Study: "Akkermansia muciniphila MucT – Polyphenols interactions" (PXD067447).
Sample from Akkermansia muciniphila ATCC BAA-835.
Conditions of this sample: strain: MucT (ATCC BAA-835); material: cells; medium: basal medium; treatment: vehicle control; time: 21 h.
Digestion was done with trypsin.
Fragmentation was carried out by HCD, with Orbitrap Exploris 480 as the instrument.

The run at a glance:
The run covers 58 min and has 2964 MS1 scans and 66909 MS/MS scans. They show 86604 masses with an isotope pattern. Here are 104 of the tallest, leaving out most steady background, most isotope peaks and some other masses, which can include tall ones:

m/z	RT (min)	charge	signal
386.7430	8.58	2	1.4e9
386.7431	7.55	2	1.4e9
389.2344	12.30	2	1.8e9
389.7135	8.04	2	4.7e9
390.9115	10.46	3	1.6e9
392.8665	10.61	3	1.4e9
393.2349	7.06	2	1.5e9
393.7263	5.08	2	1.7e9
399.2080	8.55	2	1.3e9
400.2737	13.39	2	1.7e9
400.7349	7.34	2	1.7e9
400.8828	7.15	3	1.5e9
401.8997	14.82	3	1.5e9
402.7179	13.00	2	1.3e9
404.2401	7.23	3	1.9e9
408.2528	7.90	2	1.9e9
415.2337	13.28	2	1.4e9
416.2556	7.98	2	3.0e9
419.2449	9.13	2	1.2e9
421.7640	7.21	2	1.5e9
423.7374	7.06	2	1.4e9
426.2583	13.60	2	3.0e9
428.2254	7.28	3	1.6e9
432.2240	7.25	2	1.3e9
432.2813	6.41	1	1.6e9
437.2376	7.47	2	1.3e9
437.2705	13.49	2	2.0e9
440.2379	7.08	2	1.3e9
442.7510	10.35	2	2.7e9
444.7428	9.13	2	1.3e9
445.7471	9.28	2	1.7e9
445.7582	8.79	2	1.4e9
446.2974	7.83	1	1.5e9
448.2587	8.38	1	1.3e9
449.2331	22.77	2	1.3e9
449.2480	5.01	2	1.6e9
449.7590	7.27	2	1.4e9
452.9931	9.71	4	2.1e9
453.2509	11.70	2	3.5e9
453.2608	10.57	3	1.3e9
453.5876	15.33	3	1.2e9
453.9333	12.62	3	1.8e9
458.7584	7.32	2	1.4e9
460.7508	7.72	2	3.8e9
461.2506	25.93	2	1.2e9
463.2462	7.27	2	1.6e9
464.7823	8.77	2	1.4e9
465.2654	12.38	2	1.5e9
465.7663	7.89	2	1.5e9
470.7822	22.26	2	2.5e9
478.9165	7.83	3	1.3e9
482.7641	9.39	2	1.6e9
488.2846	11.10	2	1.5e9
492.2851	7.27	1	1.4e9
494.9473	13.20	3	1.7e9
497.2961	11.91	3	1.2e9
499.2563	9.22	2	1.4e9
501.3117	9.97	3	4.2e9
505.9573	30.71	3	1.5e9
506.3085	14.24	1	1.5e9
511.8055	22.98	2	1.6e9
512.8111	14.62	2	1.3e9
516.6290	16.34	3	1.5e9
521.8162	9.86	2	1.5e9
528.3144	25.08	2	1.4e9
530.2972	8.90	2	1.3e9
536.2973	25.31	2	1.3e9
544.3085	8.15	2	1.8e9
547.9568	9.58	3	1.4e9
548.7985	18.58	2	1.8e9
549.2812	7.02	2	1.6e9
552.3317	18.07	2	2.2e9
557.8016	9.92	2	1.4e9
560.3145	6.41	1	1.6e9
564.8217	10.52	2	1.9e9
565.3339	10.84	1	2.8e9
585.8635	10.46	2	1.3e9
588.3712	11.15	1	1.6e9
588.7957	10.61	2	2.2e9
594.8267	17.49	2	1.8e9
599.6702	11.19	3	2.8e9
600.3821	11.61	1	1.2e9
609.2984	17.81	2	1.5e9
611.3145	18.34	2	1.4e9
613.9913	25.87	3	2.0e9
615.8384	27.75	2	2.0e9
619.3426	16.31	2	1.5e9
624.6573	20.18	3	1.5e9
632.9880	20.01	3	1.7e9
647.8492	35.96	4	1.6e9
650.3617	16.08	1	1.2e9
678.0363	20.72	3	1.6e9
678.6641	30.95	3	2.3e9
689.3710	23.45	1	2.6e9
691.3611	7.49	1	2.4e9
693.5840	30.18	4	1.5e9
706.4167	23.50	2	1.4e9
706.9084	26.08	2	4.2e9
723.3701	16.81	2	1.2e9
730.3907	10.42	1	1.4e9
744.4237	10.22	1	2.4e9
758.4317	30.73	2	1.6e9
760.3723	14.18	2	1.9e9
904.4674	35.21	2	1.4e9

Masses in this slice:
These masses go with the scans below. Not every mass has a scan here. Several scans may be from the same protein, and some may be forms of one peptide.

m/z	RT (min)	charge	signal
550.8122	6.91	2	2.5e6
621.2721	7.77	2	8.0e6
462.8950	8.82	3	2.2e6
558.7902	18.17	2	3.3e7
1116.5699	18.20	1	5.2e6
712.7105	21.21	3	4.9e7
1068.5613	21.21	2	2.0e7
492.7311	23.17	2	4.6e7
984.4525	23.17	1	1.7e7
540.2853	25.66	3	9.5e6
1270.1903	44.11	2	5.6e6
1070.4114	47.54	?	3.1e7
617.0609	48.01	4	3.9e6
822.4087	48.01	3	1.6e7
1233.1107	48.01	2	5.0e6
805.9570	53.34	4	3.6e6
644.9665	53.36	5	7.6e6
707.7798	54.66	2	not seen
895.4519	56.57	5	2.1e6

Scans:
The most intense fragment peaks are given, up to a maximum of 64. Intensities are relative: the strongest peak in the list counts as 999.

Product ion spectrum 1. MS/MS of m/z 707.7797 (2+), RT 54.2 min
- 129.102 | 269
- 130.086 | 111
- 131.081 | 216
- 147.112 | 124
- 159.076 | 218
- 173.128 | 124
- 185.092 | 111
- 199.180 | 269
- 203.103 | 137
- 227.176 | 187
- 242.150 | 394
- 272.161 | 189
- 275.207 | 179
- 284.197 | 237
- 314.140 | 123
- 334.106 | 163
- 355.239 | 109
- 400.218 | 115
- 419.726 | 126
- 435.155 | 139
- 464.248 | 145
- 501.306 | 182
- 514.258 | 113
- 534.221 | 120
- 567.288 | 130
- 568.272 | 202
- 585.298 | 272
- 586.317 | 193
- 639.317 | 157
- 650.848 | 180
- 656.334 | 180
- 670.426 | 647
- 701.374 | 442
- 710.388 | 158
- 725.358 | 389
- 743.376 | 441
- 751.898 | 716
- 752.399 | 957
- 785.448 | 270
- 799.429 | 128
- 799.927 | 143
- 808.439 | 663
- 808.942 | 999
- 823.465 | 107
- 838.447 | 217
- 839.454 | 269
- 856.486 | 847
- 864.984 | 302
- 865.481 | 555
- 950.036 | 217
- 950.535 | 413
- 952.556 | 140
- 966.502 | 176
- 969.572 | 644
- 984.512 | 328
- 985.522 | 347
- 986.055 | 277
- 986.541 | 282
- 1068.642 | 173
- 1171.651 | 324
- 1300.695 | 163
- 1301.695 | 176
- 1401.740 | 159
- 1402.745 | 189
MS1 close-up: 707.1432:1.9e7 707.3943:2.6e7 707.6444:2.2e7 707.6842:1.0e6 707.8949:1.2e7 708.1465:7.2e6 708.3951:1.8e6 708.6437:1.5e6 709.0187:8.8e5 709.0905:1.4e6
Call: SDYYCEYCGRR
Assignment confidence: 0.60
Other candidates: none
From: C2H2-type domain-containing protein (CXU09_04320, A0AAP8T9R8), if the peptide is right
What each peak is: no ion series assigned

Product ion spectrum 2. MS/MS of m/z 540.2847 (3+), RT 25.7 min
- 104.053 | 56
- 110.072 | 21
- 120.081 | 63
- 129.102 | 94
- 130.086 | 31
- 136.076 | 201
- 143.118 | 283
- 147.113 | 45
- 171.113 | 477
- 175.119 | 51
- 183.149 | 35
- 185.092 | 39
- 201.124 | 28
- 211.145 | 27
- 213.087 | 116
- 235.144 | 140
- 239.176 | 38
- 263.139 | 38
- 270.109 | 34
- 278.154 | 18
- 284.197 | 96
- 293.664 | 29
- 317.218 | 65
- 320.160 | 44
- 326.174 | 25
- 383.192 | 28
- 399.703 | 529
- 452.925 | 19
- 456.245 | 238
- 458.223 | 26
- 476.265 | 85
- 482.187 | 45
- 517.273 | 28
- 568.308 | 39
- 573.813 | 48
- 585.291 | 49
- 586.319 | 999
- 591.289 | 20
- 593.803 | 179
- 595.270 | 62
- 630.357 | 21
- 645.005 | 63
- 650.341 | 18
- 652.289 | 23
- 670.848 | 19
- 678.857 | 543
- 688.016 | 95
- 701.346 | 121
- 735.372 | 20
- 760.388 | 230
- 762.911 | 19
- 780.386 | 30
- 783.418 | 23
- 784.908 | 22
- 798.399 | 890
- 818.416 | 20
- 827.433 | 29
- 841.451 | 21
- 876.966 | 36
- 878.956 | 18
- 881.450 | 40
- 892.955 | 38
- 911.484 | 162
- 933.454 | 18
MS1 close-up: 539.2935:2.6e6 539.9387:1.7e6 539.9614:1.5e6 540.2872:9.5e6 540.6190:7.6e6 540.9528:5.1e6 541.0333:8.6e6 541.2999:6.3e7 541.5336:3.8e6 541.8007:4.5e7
Call: VYGIPRDQVDAVMR
Assignment confidence: 0.99
Other candidates: none
From: DNA polymerase I (polA, B2UNN5)
What each peak is: 175.119 [y1], 476.265 [y4], 591.289 [y5], 818.416 [y7], 933.454 [y8], 593.803 [y10 2+], 650.341 [y11 2+], 678.857 [y12 2+], 760.388 [y13 2+], 263.139 [b2], 320.160 [b3], 458.223 [y8-H2O 2+], 585.291 [y10-NH3 2+], 783.418 [b7-H2O], 456.245 [b8-H2O 2+], 235.144 [a2], 104.053 [Imm-M], 136.076 [Imm-Y]

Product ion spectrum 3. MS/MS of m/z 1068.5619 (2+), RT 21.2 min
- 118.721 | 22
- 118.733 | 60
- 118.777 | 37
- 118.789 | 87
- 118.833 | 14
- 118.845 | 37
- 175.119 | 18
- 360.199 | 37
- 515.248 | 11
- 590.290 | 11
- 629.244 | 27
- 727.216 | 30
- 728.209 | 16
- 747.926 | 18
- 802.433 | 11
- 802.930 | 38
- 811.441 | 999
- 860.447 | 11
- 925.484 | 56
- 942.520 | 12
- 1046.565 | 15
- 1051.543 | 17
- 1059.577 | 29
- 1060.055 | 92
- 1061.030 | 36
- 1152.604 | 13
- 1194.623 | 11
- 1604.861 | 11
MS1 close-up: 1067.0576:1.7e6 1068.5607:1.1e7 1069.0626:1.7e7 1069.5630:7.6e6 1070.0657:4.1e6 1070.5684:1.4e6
Call: LASQDPNLQNIPVRTEQGR
Assignment confidence: 0.90
Other candidates: none
From: DNA polymerase I (polA, B2UNN5)
What each peak is: 175.119 [y1], 360.199 [y3], 590.290 [y5], 942.520 [y8], 811.441 [y14 2+], 515.248 [b5], 1194.623 [b11], 925.484 [y8-NH3], 1152.604 [y10-NH3], 1604.861 [y14-NH3], 802.433 [y14-H2O 2+], 802.930 [y14-NH3 2+], 860.447 [y15-NH3 2+], 1060.055 [parent-NH3 2+]

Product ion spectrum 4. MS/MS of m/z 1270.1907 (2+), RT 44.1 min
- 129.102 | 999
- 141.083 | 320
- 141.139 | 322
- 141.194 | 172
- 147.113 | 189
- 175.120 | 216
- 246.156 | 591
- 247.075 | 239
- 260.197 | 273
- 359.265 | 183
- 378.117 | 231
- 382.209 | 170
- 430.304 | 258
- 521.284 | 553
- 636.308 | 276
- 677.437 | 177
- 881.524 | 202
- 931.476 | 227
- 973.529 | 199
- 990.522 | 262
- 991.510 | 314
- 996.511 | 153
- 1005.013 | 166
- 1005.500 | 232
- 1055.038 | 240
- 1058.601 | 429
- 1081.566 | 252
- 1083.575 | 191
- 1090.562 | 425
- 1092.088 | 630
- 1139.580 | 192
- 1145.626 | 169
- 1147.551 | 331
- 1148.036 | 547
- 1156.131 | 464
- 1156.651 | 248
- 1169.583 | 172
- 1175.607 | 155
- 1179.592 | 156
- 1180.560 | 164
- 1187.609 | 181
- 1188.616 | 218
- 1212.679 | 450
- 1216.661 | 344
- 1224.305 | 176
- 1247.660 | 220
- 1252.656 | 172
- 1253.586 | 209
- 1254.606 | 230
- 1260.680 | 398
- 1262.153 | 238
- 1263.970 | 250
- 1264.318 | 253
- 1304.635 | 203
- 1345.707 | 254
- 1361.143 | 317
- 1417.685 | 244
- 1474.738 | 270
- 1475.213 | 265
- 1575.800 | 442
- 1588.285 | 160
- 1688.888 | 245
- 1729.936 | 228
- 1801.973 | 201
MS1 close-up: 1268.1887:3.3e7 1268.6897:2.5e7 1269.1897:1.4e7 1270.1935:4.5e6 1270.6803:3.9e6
Call: DIKPGNILLTEEGTPVLIDFGAAR
Assignment confidence: 0.99
Other candidates: none
From: non-specific serine/threonine protein kinase (Amuc_0080, B2ULD6)
What each peak is: 175.120 [y1], 246.156 [y2], 521.284 [y5], 636.308 [y6], 1058.601 [y10], 1216.661 [y12], 1345.707 [y13], 1474.738 [y14], 1575.800 [y15], 1688.888 [y16], 1801.973 [y17], 1092.088 [y21 2+], 1156.131 [y22 2+], 1212.679 [y23 2+], 1083.575 [b20 2+], 382.209 [internal PGNI]

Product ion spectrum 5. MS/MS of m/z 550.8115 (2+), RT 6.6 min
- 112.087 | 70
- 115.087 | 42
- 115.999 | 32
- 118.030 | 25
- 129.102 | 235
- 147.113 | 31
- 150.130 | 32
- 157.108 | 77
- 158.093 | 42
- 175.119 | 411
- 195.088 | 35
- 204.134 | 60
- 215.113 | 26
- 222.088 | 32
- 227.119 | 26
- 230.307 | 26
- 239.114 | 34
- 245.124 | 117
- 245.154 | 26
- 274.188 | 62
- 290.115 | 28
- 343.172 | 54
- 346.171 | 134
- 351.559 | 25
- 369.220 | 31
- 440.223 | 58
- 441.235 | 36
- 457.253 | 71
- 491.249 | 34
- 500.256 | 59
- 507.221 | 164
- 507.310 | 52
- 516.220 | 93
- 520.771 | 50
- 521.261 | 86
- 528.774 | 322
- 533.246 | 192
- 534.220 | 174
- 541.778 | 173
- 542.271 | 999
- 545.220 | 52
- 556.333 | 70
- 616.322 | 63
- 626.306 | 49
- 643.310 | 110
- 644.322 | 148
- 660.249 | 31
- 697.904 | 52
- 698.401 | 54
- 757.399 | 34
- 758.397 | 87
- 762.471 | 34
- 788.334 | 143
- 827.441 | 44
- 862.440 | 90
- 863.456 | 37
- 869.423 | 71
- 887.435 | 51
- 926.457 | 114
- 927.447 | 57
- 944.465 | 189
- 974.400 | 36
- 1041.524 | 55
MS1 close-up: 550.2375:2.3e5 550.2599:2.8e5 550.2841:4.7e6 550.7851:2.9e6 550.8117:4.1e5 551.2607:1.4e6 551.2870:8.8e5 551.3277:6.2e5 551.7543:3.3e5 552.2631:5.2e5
Call: unassigned

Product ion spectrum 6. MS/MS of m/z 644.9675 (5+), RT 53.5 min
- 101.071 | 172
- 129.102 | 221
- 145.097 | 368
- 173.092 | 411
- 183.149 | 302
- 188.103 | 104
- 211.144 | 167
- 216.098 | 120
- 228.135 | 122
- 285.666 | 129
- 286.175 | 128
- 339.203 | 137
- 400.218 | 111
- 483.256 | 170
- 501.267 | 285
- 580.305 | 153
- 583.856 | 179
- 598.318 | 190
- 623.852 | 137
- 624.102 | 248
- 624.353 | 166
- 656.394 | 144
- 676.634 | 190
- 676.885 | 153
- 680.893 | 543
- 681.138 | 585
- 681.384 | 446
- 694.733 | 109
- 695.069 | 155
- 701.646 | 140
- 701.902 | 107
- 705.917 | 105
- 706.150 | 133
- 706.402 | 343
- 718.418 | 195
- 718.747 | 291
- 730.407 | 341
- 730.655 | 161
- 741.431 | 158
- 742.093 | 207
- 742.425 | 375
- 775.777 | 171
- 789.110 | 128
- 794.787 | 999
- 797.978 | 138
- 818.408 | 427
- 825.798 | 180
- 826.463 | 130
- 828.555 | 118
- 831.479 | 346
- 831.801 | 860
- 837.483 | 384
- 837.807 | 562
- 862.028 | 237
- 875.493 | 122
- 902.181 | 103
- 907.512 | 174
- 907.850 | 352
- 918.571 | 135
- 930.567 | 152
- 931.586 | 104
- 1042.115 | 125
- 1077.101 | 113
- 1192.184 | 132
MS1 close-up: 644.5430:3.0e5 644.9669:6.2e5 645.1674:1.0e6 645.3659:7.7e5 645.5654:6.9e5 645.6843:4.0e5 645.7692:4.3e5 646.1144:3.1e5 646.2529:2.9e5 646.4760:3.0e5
Call: TAINTPIQGTAADMIKIAMIHVDKLLKGTR
Assignment confidence: 0.99
Other candidates: none
From: DNA polymerase I (polA, B2UNN5)
What each peak is: 930.567 [y8], 583.856 [y10 2+], 705.917 [y12 2+], 741.431 [y13 2+], 797.978 [y14 2+], 862.028 [y15 2+], 918.571 [y16 2+], 656.394 [y17 3+], 694.733 [y18 3+], 1077.101 [y19 2+], 718.418 [y19 3+], 742.093 [y20 3+], 775.777 [y21 3+], 794.787 [y22 3+], 837.483 [y23 3+], 907.512 [y25 3+], 173.092 [b2], 286.175 [b3], 400.218 [b4], 501.267 [b5], 598.318 [b6], 483.256 [b5-H2O], 580.305 [b6-H2O], 145.097 [a2], 339.203 [internal PIQ], 101.071 [Imm-Q], 695.069 [y18 3+ isotope], 718.747 [y19 3+ isotope], 742.425 [y20 3+ isotope], 907.850 [y25 3+ isotope]

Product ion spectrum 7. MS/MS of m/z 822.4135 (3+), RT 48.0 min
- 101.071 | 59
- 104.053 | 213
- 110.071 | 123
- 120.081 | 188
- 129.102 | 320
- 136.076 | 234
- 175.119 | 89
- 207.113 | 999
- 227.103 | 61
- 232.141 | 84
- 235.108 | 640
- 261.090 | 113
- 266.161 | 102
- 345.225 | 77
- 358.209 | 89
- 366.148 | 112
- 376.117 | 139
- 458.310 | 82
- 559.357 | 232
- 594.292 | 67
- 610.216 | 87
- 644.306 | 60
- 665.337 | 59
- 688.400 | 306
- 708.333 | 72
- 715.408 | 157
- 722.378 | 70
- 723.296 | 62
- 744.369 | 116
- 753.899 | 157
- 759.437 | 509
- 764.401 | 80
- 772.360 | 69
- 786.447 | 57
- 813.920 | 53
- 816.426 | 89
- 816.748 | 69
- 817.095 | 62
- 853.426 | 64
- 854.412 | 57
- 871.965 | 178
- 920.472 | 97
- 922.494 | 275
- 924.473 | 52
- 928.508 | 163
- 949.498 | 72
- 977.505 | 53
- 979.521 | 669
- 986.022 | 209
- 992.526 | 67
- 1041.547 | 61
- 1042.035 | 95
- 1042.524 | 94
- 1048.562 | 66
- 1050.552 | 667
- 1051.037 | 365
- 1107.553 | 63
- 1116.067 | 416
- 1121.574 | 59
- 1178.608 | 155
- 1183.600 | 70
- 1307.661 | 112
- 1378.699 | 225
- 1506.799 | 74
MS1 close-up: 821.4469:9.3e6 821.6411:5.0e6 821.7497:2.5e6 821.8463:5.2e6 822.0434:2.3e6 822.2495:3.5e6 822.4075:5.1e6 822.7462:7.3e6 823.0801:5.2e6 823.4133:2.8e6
Call: SFMEDLVHKAEQAGYAETLLGR
Assignment confidence: 0.99
Other candidates: none
From: DNA polymerase I (polA, B2UNN5)
What each peak is: 175.119 [y1], 232.141 [y2], 345.225 [y3], 458.310 [y4], 559.357 [y5], 688.400 [y6], 759.437 [y7], 922.494 [y8], 979.521 [y9], 1050.552 [y10], 1178.608 [y11], 1307.661 [y12], 1378.699 [y13], 1506.799 [y14], 753.899 [y14 2+], 871.965 [y16 2+], 928.508 [y17 2+], 986.022 [y18 2+], 1116.067 [y20 2+], 235.108 [b2], 366.148 [b3], 610.216 [b5], 723.296 [b6], 644.306 [b11 2+], 708.333 [b12 2+], 772.360 [b14 2+], 813.920 [y15-NH3 2+], 977.505 [y18-NH3 2+], 1041.547 [y19-H2O 2+], 1042.035 [y19-NH3 2+], 1107.553 [y20-NH3 2+], 207.113 [a2], 261.090 [internal ME], 266.161 [internal HK], 376.117 [internal MED], 101.071 [Imm-Q], 104.053 [Imm-M], 110.071 [Imm-H], 120.081 [Imm-F], 136.076 [Imm-Y]
Further peaks fit a co-eluting peptide: RAYELCLAKPELLEIGYEIAGDRIEEAIYAPSKVER/5 at m/z 822.44, with 715.408 [y6], 786.447 [y7], 920.472 [b8], 1048.562 [b9]

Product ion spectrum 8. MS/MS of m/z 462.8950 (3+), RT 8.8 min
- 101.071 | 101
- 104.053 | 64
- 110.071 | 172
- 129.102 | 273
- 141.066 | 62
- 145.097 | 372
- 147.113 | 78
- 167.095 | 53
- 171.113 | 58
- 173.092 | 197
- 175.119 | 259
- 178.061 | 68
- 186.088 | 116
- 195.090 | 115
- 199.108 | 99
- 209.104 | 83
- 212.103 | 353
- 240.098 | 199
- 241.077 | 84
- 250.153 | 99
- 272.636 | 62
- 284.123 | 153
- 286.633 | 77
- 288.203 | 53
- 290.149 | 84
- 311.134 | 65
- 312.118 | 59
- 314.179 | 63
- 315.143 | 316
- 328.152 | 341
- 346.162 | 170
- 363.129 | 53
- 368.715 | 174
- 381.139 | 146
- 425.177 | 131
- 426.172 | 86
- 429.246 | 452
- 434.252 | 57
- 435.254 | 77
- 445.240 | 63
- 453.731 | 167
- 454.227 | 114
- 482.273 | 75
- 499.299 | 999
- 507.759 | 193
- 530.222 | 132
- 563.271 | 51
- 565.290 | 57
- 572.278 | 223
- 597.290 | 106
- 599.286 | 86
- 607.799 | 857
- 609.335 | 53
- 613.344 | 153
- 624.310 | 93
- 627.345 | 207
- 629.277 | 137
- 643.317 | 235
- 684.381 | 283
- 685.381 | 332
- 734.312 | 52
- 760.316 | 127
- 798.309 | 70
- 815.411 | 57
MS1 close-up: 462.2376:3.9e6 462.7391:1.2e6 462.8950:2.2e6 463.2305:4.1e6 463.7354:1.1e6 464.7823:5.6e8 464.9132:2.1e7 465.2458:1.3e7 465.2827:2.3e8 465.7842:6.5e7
Call: HAHPEGMPTPGAGK
Assignment confidence: 0.90
Other candidates: none
From: non-specific serine/threonine protein kinase (Amuc_0080, B2ULD6)
What each peak is: 147.113 [y1], 429.246 [y5], 627.345 [y7], 314.179 [y7 2+], 815.411 [y9], 209.104 [b2], 346.162 [b3], 286.633 [b5 2+], 629.277 [b6], 315.143 [b6 2+], 760.316 [b7], 129.102 [y1-H2O], 609.335 [y7-H2O], 328.152 [b3-H2O], 186.088 [internal GAG], 284.123 [internal PEG], 104.053 [Imm-M], 110.071 [Imm-H]

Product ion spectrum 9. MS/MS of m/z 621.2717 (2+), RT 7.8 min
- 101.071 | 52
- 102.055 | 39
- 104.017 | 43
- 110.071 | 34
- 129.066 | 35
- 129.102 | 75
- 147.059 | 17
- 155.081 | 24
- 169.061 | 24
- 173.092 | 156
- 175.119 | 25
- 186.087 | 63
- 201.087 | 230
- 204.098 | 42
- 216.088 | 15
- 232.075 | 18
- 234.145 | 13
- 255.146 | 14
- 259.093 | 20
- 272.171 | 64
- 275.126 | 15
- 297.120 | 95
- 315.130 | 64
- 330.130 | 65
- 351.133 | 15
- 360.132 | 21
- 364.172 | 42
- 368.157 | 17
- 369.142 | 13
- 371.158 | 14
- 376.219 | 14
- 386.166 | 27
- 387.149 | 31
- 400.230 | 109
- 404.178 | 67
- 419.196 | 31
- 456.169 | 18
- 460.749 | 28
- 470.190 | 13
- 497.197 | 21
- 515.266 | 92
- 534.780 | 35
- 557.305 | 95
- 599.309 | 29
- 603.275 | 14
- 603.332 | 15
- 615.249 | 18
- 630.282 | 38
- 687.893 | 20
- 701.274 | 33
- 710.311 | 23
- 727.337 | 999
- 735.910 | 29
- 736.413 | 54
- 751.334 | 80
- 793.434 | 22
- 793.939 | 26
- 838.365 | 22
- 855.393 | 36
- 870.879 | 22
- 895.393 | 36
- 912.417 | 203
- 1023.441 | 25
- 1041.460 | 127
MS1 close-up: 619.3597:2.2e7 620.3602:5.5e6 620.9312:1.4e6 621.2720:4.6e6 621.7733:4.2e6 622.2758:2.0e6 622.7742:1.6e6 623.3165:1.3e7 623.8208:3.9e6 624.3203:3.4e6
Call: AEEGQPDDQPR
Assignment confidence: 0.99
Other candidates: none
From: non-specific serine/threonine protein kinase (Amuc_0080, B2ULD6)
What each peak is: 175.119 [y1], 272.171 [y2], 400.230 [y3], 630.282 [y5], 727.337 [y6], 364.172 [y6 2+], 855.393 [y7], 912.417 [y8], 1041.460 [y9], 201.087 [b2], 330.130 [b3], 387.149 [b4], 255.146 [y2-NH3], 710.311 [y6-NH3], 838.365 [y7-NH3], 419.196 [y7-H2O 2+], 895.393 [y8-NH3], 1023.441 [y9-H2O], 369.142 [b4-H2O], 497.197 [b5-H2O], 173.092 [a2], 186.087 [internal GQ], 259.093 [internal EE], 297.120 [internal EGQ-H2O], 315.130 [internal EGQ], 456.169 [internal QPDD], 101.071 [Imm-Q], 102.055 [Imm-E]

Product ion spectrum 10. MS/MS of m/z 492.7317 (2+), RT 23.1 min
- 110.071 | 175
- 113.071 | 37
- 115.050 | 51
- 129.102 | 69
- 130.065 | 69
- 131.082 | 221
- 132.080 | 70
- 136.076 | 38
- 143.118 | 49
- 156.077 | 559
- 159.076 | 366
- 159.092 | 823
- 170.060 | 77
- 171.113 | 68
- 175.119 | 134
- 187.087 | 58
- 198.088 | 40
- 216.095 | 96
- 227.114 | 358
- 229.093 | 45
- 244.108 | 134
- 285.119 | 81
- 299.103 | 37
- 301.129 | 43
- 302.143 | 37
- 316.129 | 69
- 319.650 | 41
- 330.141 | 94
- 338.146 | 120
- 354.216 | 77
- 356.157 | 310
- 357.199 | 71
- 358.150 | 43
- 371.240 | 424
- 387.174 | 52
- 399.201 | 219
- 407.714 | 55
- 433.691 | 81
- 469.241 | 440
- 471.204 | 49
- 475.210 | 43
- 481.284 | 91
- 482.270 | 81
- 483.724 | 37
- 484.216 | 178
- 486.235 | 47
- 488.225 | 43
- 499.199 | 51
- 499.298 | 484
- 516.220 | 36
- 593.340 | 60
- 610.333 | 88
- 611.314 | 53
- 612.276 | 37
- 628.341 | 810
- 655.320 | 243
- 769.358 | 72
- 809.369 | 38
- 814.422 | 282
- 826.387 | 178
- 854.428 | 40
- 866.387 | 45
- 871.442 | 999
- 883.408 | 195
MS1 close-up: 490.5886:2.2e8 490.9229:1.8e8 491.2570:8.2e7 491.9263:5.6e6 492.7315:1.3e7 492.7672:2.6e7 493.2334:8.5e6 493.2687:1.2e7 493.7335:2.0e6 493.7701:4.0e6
Call: TGGNWLEAH
Assignment confidence: 0.99
Other candidates: none
From: DNA polymerase I (polA, B2UNN5)
What each peak is: 156.077 [y1], 227.114 [y2], 356.157 [y3], 469.241 [y4], 655.320 [y5], 769.358 [y6], 826.387 [y7], 883.408 [y8], 159.076 [b2], 216.095 [b3], 330.141 [b4], 516.220 [b5], 338.146 [y3-H2O], 866.387 [y8-NH3], 433.691 [y8-NH3 2+], 198.088 [b3-H2O], 612.276 [b6-NH3], 131.082 [a2], 488.225 [a5], 483.724 [parent-H2O 2+], 484.216 [parent-NH3 2+], 115.050 [internal GG], 229.093 [internal GGN], 301.129 [internal NW], 358.150 [internal GNW], 110.071 [Imm-H], 159.092 [Imm-W]
Further peaks fit a co-eluting peptide: LGWEQPVR/2 at m/z 492.77, with 171.113 [b2], 175.119 [y1], 371.240 [y3], 486.235 [b4], 499.298 [y4], 628.341 [y5], 814.422 [y6], 871.442 [y7]

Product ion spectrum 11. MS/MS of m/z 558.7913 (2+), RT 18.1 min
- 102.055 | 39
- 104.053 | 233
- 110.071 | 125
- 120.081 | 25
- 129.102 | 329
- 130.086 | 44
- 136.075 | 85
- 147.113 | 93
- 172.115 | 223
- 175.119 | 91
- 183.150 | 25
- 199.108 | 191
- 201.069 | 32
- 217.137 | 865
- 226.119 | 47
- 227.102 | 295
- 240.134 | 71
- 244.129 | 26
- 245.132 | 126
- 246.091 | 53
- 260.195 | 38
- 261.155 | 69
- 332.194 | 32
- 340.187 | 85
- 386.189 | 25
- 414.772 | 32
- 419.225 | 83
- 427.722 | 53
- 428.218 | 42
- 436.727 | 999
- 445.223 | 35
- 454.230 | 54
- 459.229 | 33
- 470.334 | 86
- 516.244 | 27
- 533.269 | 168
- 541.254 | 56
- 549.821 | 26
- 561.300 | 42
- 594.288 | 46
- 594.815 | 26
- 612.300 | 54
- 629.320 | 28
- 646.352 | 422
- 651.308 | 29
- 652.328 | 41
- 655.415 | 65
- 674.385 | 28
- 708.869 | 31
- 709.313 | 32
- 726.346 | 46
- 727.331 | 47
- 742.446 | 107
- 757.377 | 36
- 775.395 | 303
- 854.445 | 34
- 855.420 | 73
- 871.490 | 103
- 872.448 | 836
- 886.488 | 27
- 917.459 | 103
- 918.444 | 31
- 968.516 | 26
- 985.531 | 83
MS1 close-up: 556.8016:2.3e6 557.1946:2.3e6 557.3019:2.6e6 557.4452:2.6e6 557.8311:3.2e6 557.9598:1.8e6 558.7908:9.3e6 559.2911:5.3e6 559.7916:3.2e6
Call: MIPEINSANK
Assignment confidence: 0.99
Other candidates: none
From: DNA polymerase I (polA, B2UNN5)
What each peak is: 147.113 [y1], 261.155 [y2], 332.194 [y3], 419.225 [y4], 533.269 [y5], 646.352 [y6], 775.395 [y7], 872.448 [y8], 436.727 [y8 2+], 985.531 [y9], 245.132 [b2], 129.102 [y1-H2O], 130.086 [y1-NH3], 244.129 [y2-NH3], 516.244 [y5-NH3], 629.320 [y6-NH3], 757.377 [y7-H2O], 855.420 [y8-NH3], 427.722 [y8-H2O 2+], 428.218 [y8-NH3 2+], 217.137 [a2], 199.108 [internal PE-CO], 227.102 [internal PE], 340.187 [internal IPE], 454.230 [internal PEIN], 612.300 [internal PEINSA], 102.055 [Imm-E], 104.053 [Imm-M]

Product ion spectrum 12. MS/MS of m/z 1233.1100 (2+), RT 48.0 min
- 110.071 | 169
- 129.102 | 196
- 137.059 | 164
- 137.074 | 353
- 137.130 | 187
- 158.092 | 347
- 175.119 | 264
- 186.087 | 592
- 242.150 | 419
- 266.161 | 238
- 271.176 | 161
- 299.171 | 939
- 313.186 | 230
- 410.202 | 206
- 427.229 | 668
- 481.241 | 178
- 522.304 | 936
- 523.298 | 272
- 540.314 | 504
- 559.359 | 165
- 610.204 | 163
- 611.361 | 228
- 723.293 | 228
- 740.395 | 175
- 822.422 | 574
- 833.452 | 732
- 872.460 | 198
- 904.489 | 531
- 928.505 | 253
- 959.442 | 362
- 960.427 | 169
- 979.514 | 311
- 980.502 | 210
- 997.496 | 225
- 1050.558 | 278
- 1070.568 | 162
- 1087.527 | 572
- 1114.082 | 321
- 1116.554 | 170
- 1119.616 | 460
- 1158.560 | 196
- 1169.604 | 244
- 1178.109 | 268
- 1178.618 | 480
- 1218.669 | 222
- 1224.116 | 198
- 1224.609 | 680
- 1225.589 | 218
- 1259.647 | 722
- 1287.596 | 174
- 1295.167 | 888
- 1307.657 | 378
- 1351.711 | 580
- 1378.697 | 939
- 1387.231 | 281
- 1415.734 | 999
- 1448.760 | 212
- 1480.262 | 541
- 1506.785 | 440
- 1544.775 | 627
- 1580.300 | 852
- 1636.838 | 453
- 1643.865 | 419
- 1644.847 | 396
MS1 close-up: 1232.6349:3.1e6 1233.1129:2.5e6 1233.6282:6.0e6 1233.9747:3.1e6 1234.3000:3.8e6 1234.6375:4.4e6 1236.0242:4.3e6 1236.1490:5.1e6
The same neutral mass as scan 7, at another charge and at about the same time. The peaks in common include that scan's y5, y9, y10, y11, y12, y13, y14 and y17 2+.
Call: SFMEDLVHKAEQAGYAETLLGR
Assignment confidence: 0.99
Other candidates: none
From: DNA polymerase I (polA, B2UNN5)
What each peak is: 175.119 [y1], 559.359 [y5], 979.514 [y9], 1050.558 [y10], 1178.618 [y11], 1307.657 [y12], 1378.697 [y13], 1506.785 [y14], 1643.865 [y15], 822.422 [y15 2+], 928.505 [y17 2+], 723.293 [b6], 959.442 [b8], 1087.527 [b9], 1158.560 [b10], 1287.596 [b11], 158.092 [y1-NH3], 904.489 [y8-H2O], 1224.116 [parent-H2O 2+], 1224.609 [parent-NH3 2+], 110.071 [Imm-H]
Further peaks fit a co-eluting peptide: NALQLAEEGALAYQSSFDLTKTEVSKAPVDSFIR/3 at m/z 1233.64, with 186.087 [b2], 299.171 [b3], 427.229 [b4], 522.304 [y4], 540.314 [b5], 740.395 [b7], 833.452 [y7], 997.496 [b10], 1119.616 [y10]

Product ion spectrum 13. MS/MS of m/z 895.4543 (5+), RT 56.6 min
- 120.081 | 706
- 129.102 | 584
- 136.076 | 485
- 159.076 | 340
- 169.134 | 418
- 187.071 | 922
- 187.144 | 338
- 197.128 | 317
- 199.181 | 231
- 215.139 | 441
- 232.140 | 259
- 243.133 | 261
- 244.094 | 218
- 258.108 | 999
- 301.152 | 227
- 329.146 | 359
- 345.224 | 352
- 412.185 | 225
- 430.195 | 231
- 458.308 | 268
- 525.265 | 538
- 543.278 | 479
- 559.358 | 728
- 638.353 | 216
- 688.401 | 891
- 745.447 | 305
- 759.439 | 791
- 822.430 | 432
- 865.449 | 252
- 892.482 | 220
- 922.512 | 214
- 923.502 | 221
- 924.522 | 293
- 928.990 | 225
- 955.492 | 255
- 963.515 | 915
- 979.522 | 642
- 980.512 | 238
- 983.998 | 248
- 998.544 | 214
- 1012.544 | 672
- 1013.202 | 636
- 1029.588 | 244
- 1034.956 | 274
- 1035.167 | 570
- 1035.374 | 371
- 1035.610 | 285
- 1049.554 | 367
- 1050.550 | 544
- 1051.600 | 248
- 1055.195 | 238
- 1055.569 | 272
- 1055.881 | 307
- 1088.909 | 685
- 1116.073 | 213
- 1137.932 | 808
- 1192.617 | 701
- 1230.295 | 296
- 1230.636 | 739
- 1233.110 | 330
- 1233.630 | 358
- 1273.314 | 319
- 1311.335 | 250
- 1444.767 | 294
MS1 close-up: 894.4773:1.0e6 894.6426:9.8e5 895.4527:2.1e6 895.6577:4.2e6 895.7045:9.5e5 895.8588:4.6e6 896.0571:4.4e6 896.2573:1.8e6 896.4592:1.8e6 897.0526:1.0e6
Compared with scan 7, the neutral mass is about 2008.02 Da heavier. Shared peaks include scan 7's y4, y5, y6, y7, y8, y9, y10 and y20 2+.
Call: GEAATLIENYFTQFPVVKSFMEDLVHKAEQAGYAETLLGR
Assignment confidence: 0.99
Other candidates: none
From: DNA polymerase I (polA, B2UNN5)
What each peak is: 232.140 [y2], 345.224 [y3], 458.308 [y4], 559.358 [y5], 688.401 [y6], 759.439 [y7], 922.512 [y8], 979.522 [y9], 1050.550 [y10], 822.430 [y15 2+], 1116.073 [y20 2+], 1233.110 [y22 2+], 1444.767 [y26 2+], 963.515 [y26 3+], 1012.544 [y27 3+], 1055.195 [y28 3+], 1088.909 [y29 3+], 1137.932 [y30 3+], 1230.295 [y32 3+], 1273.314 [y33 3+], 187.071 [b2], 258.108 [b3], 329.146 [b4], 430.195 [b5], 543.278 [b6], 412.185 [b5-H2O], 525.265 [b6-H2O], 638.353 [b7-H2O], 159.076 [a2], 301.152 [a4], 169.134 [internal PV-CO], 187.144 [internal TL-CO], 197.128 [internal PV], 215.139 [internal TL], 243.133 [internal IE], 244.094 [internal EN], 120.081 [Imm-F], 136.076 [Imm-Y], 1230.636 [y32 3+ isotope]

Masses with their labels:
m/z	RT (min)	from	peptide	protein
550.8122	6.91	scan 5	unassigned	-
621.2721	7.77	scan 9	AEEGQPDDQPR	non-specific serine/threonine protein kinase (B2ULD6)
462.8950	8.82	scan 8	HAHPEGMPTPGAGK	non-specific serine/threonine protein kinase (B2ULD6)
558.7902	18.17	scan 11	MIPEINSANK	polA
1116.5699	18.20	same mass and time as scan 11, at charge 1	MIPEINSANK	polA
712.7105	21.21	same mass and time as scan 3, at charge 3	LASQDPNLQNIPVRTEQGR	polA
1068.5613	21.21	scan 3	LASQDPNLQNIPVRTEQGR	polA
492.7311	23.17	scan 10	TGGNWLEAH	polA
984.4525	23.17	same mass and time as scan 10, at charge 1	TGGNWLEAH	polA
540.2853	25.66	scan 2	VYGIPRDQVDAVMR	polA
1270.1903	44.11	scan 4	DIKPGNILLTEEGTPVLIDFGAAR	non-specific serine/threonine protein kinase (B2ULD6)
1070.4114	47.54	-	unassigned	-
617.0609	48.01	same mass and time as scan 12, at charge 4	SFMEDLVHKAEQAGYAETLLGR	polA
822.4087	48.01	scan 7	SFMEDLVHKAEQAGYAETLLGR	polA
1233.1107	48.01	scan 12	SFMEDLVHKAEQAGYAETLLGR	polA
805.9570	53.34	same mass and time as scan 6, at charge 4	TAINTPIQGTAADMIKIAMIHVDKLLKGTR	polA
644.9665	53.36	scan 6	TAINTPIQGTAADMIKIAMIHVDKLLKGTR	polA
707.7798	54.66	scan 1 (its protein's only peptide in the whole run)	SDYYCEYCGRR (uncertain)	C2H2-type domain-containing protein (A0AAP8T9R8), if the peptide is right (rests on one peptide)
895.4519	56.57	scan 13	GEAATLIENYFTQFPVVKSFMEDLVHKAEQAGYAETLLGR	polA

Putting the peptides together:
- Scans 2, 3, 6, 7, 10, 11, 12 and 13: 7 peptides of DNA polymerase I (polA, B2UNN5). These scans cover residues 686-704, 759-772, 800-839, 842-851, 860-889 and 937-945 of its 945 residues.
- Scans 4, 8 and 9: 3 peptides of non-specific serine/threonine protein kinase (Amuc_0080, B2ULD6). These scans cover residues 14-24, 219-242 and 368-381 of its 928 residues.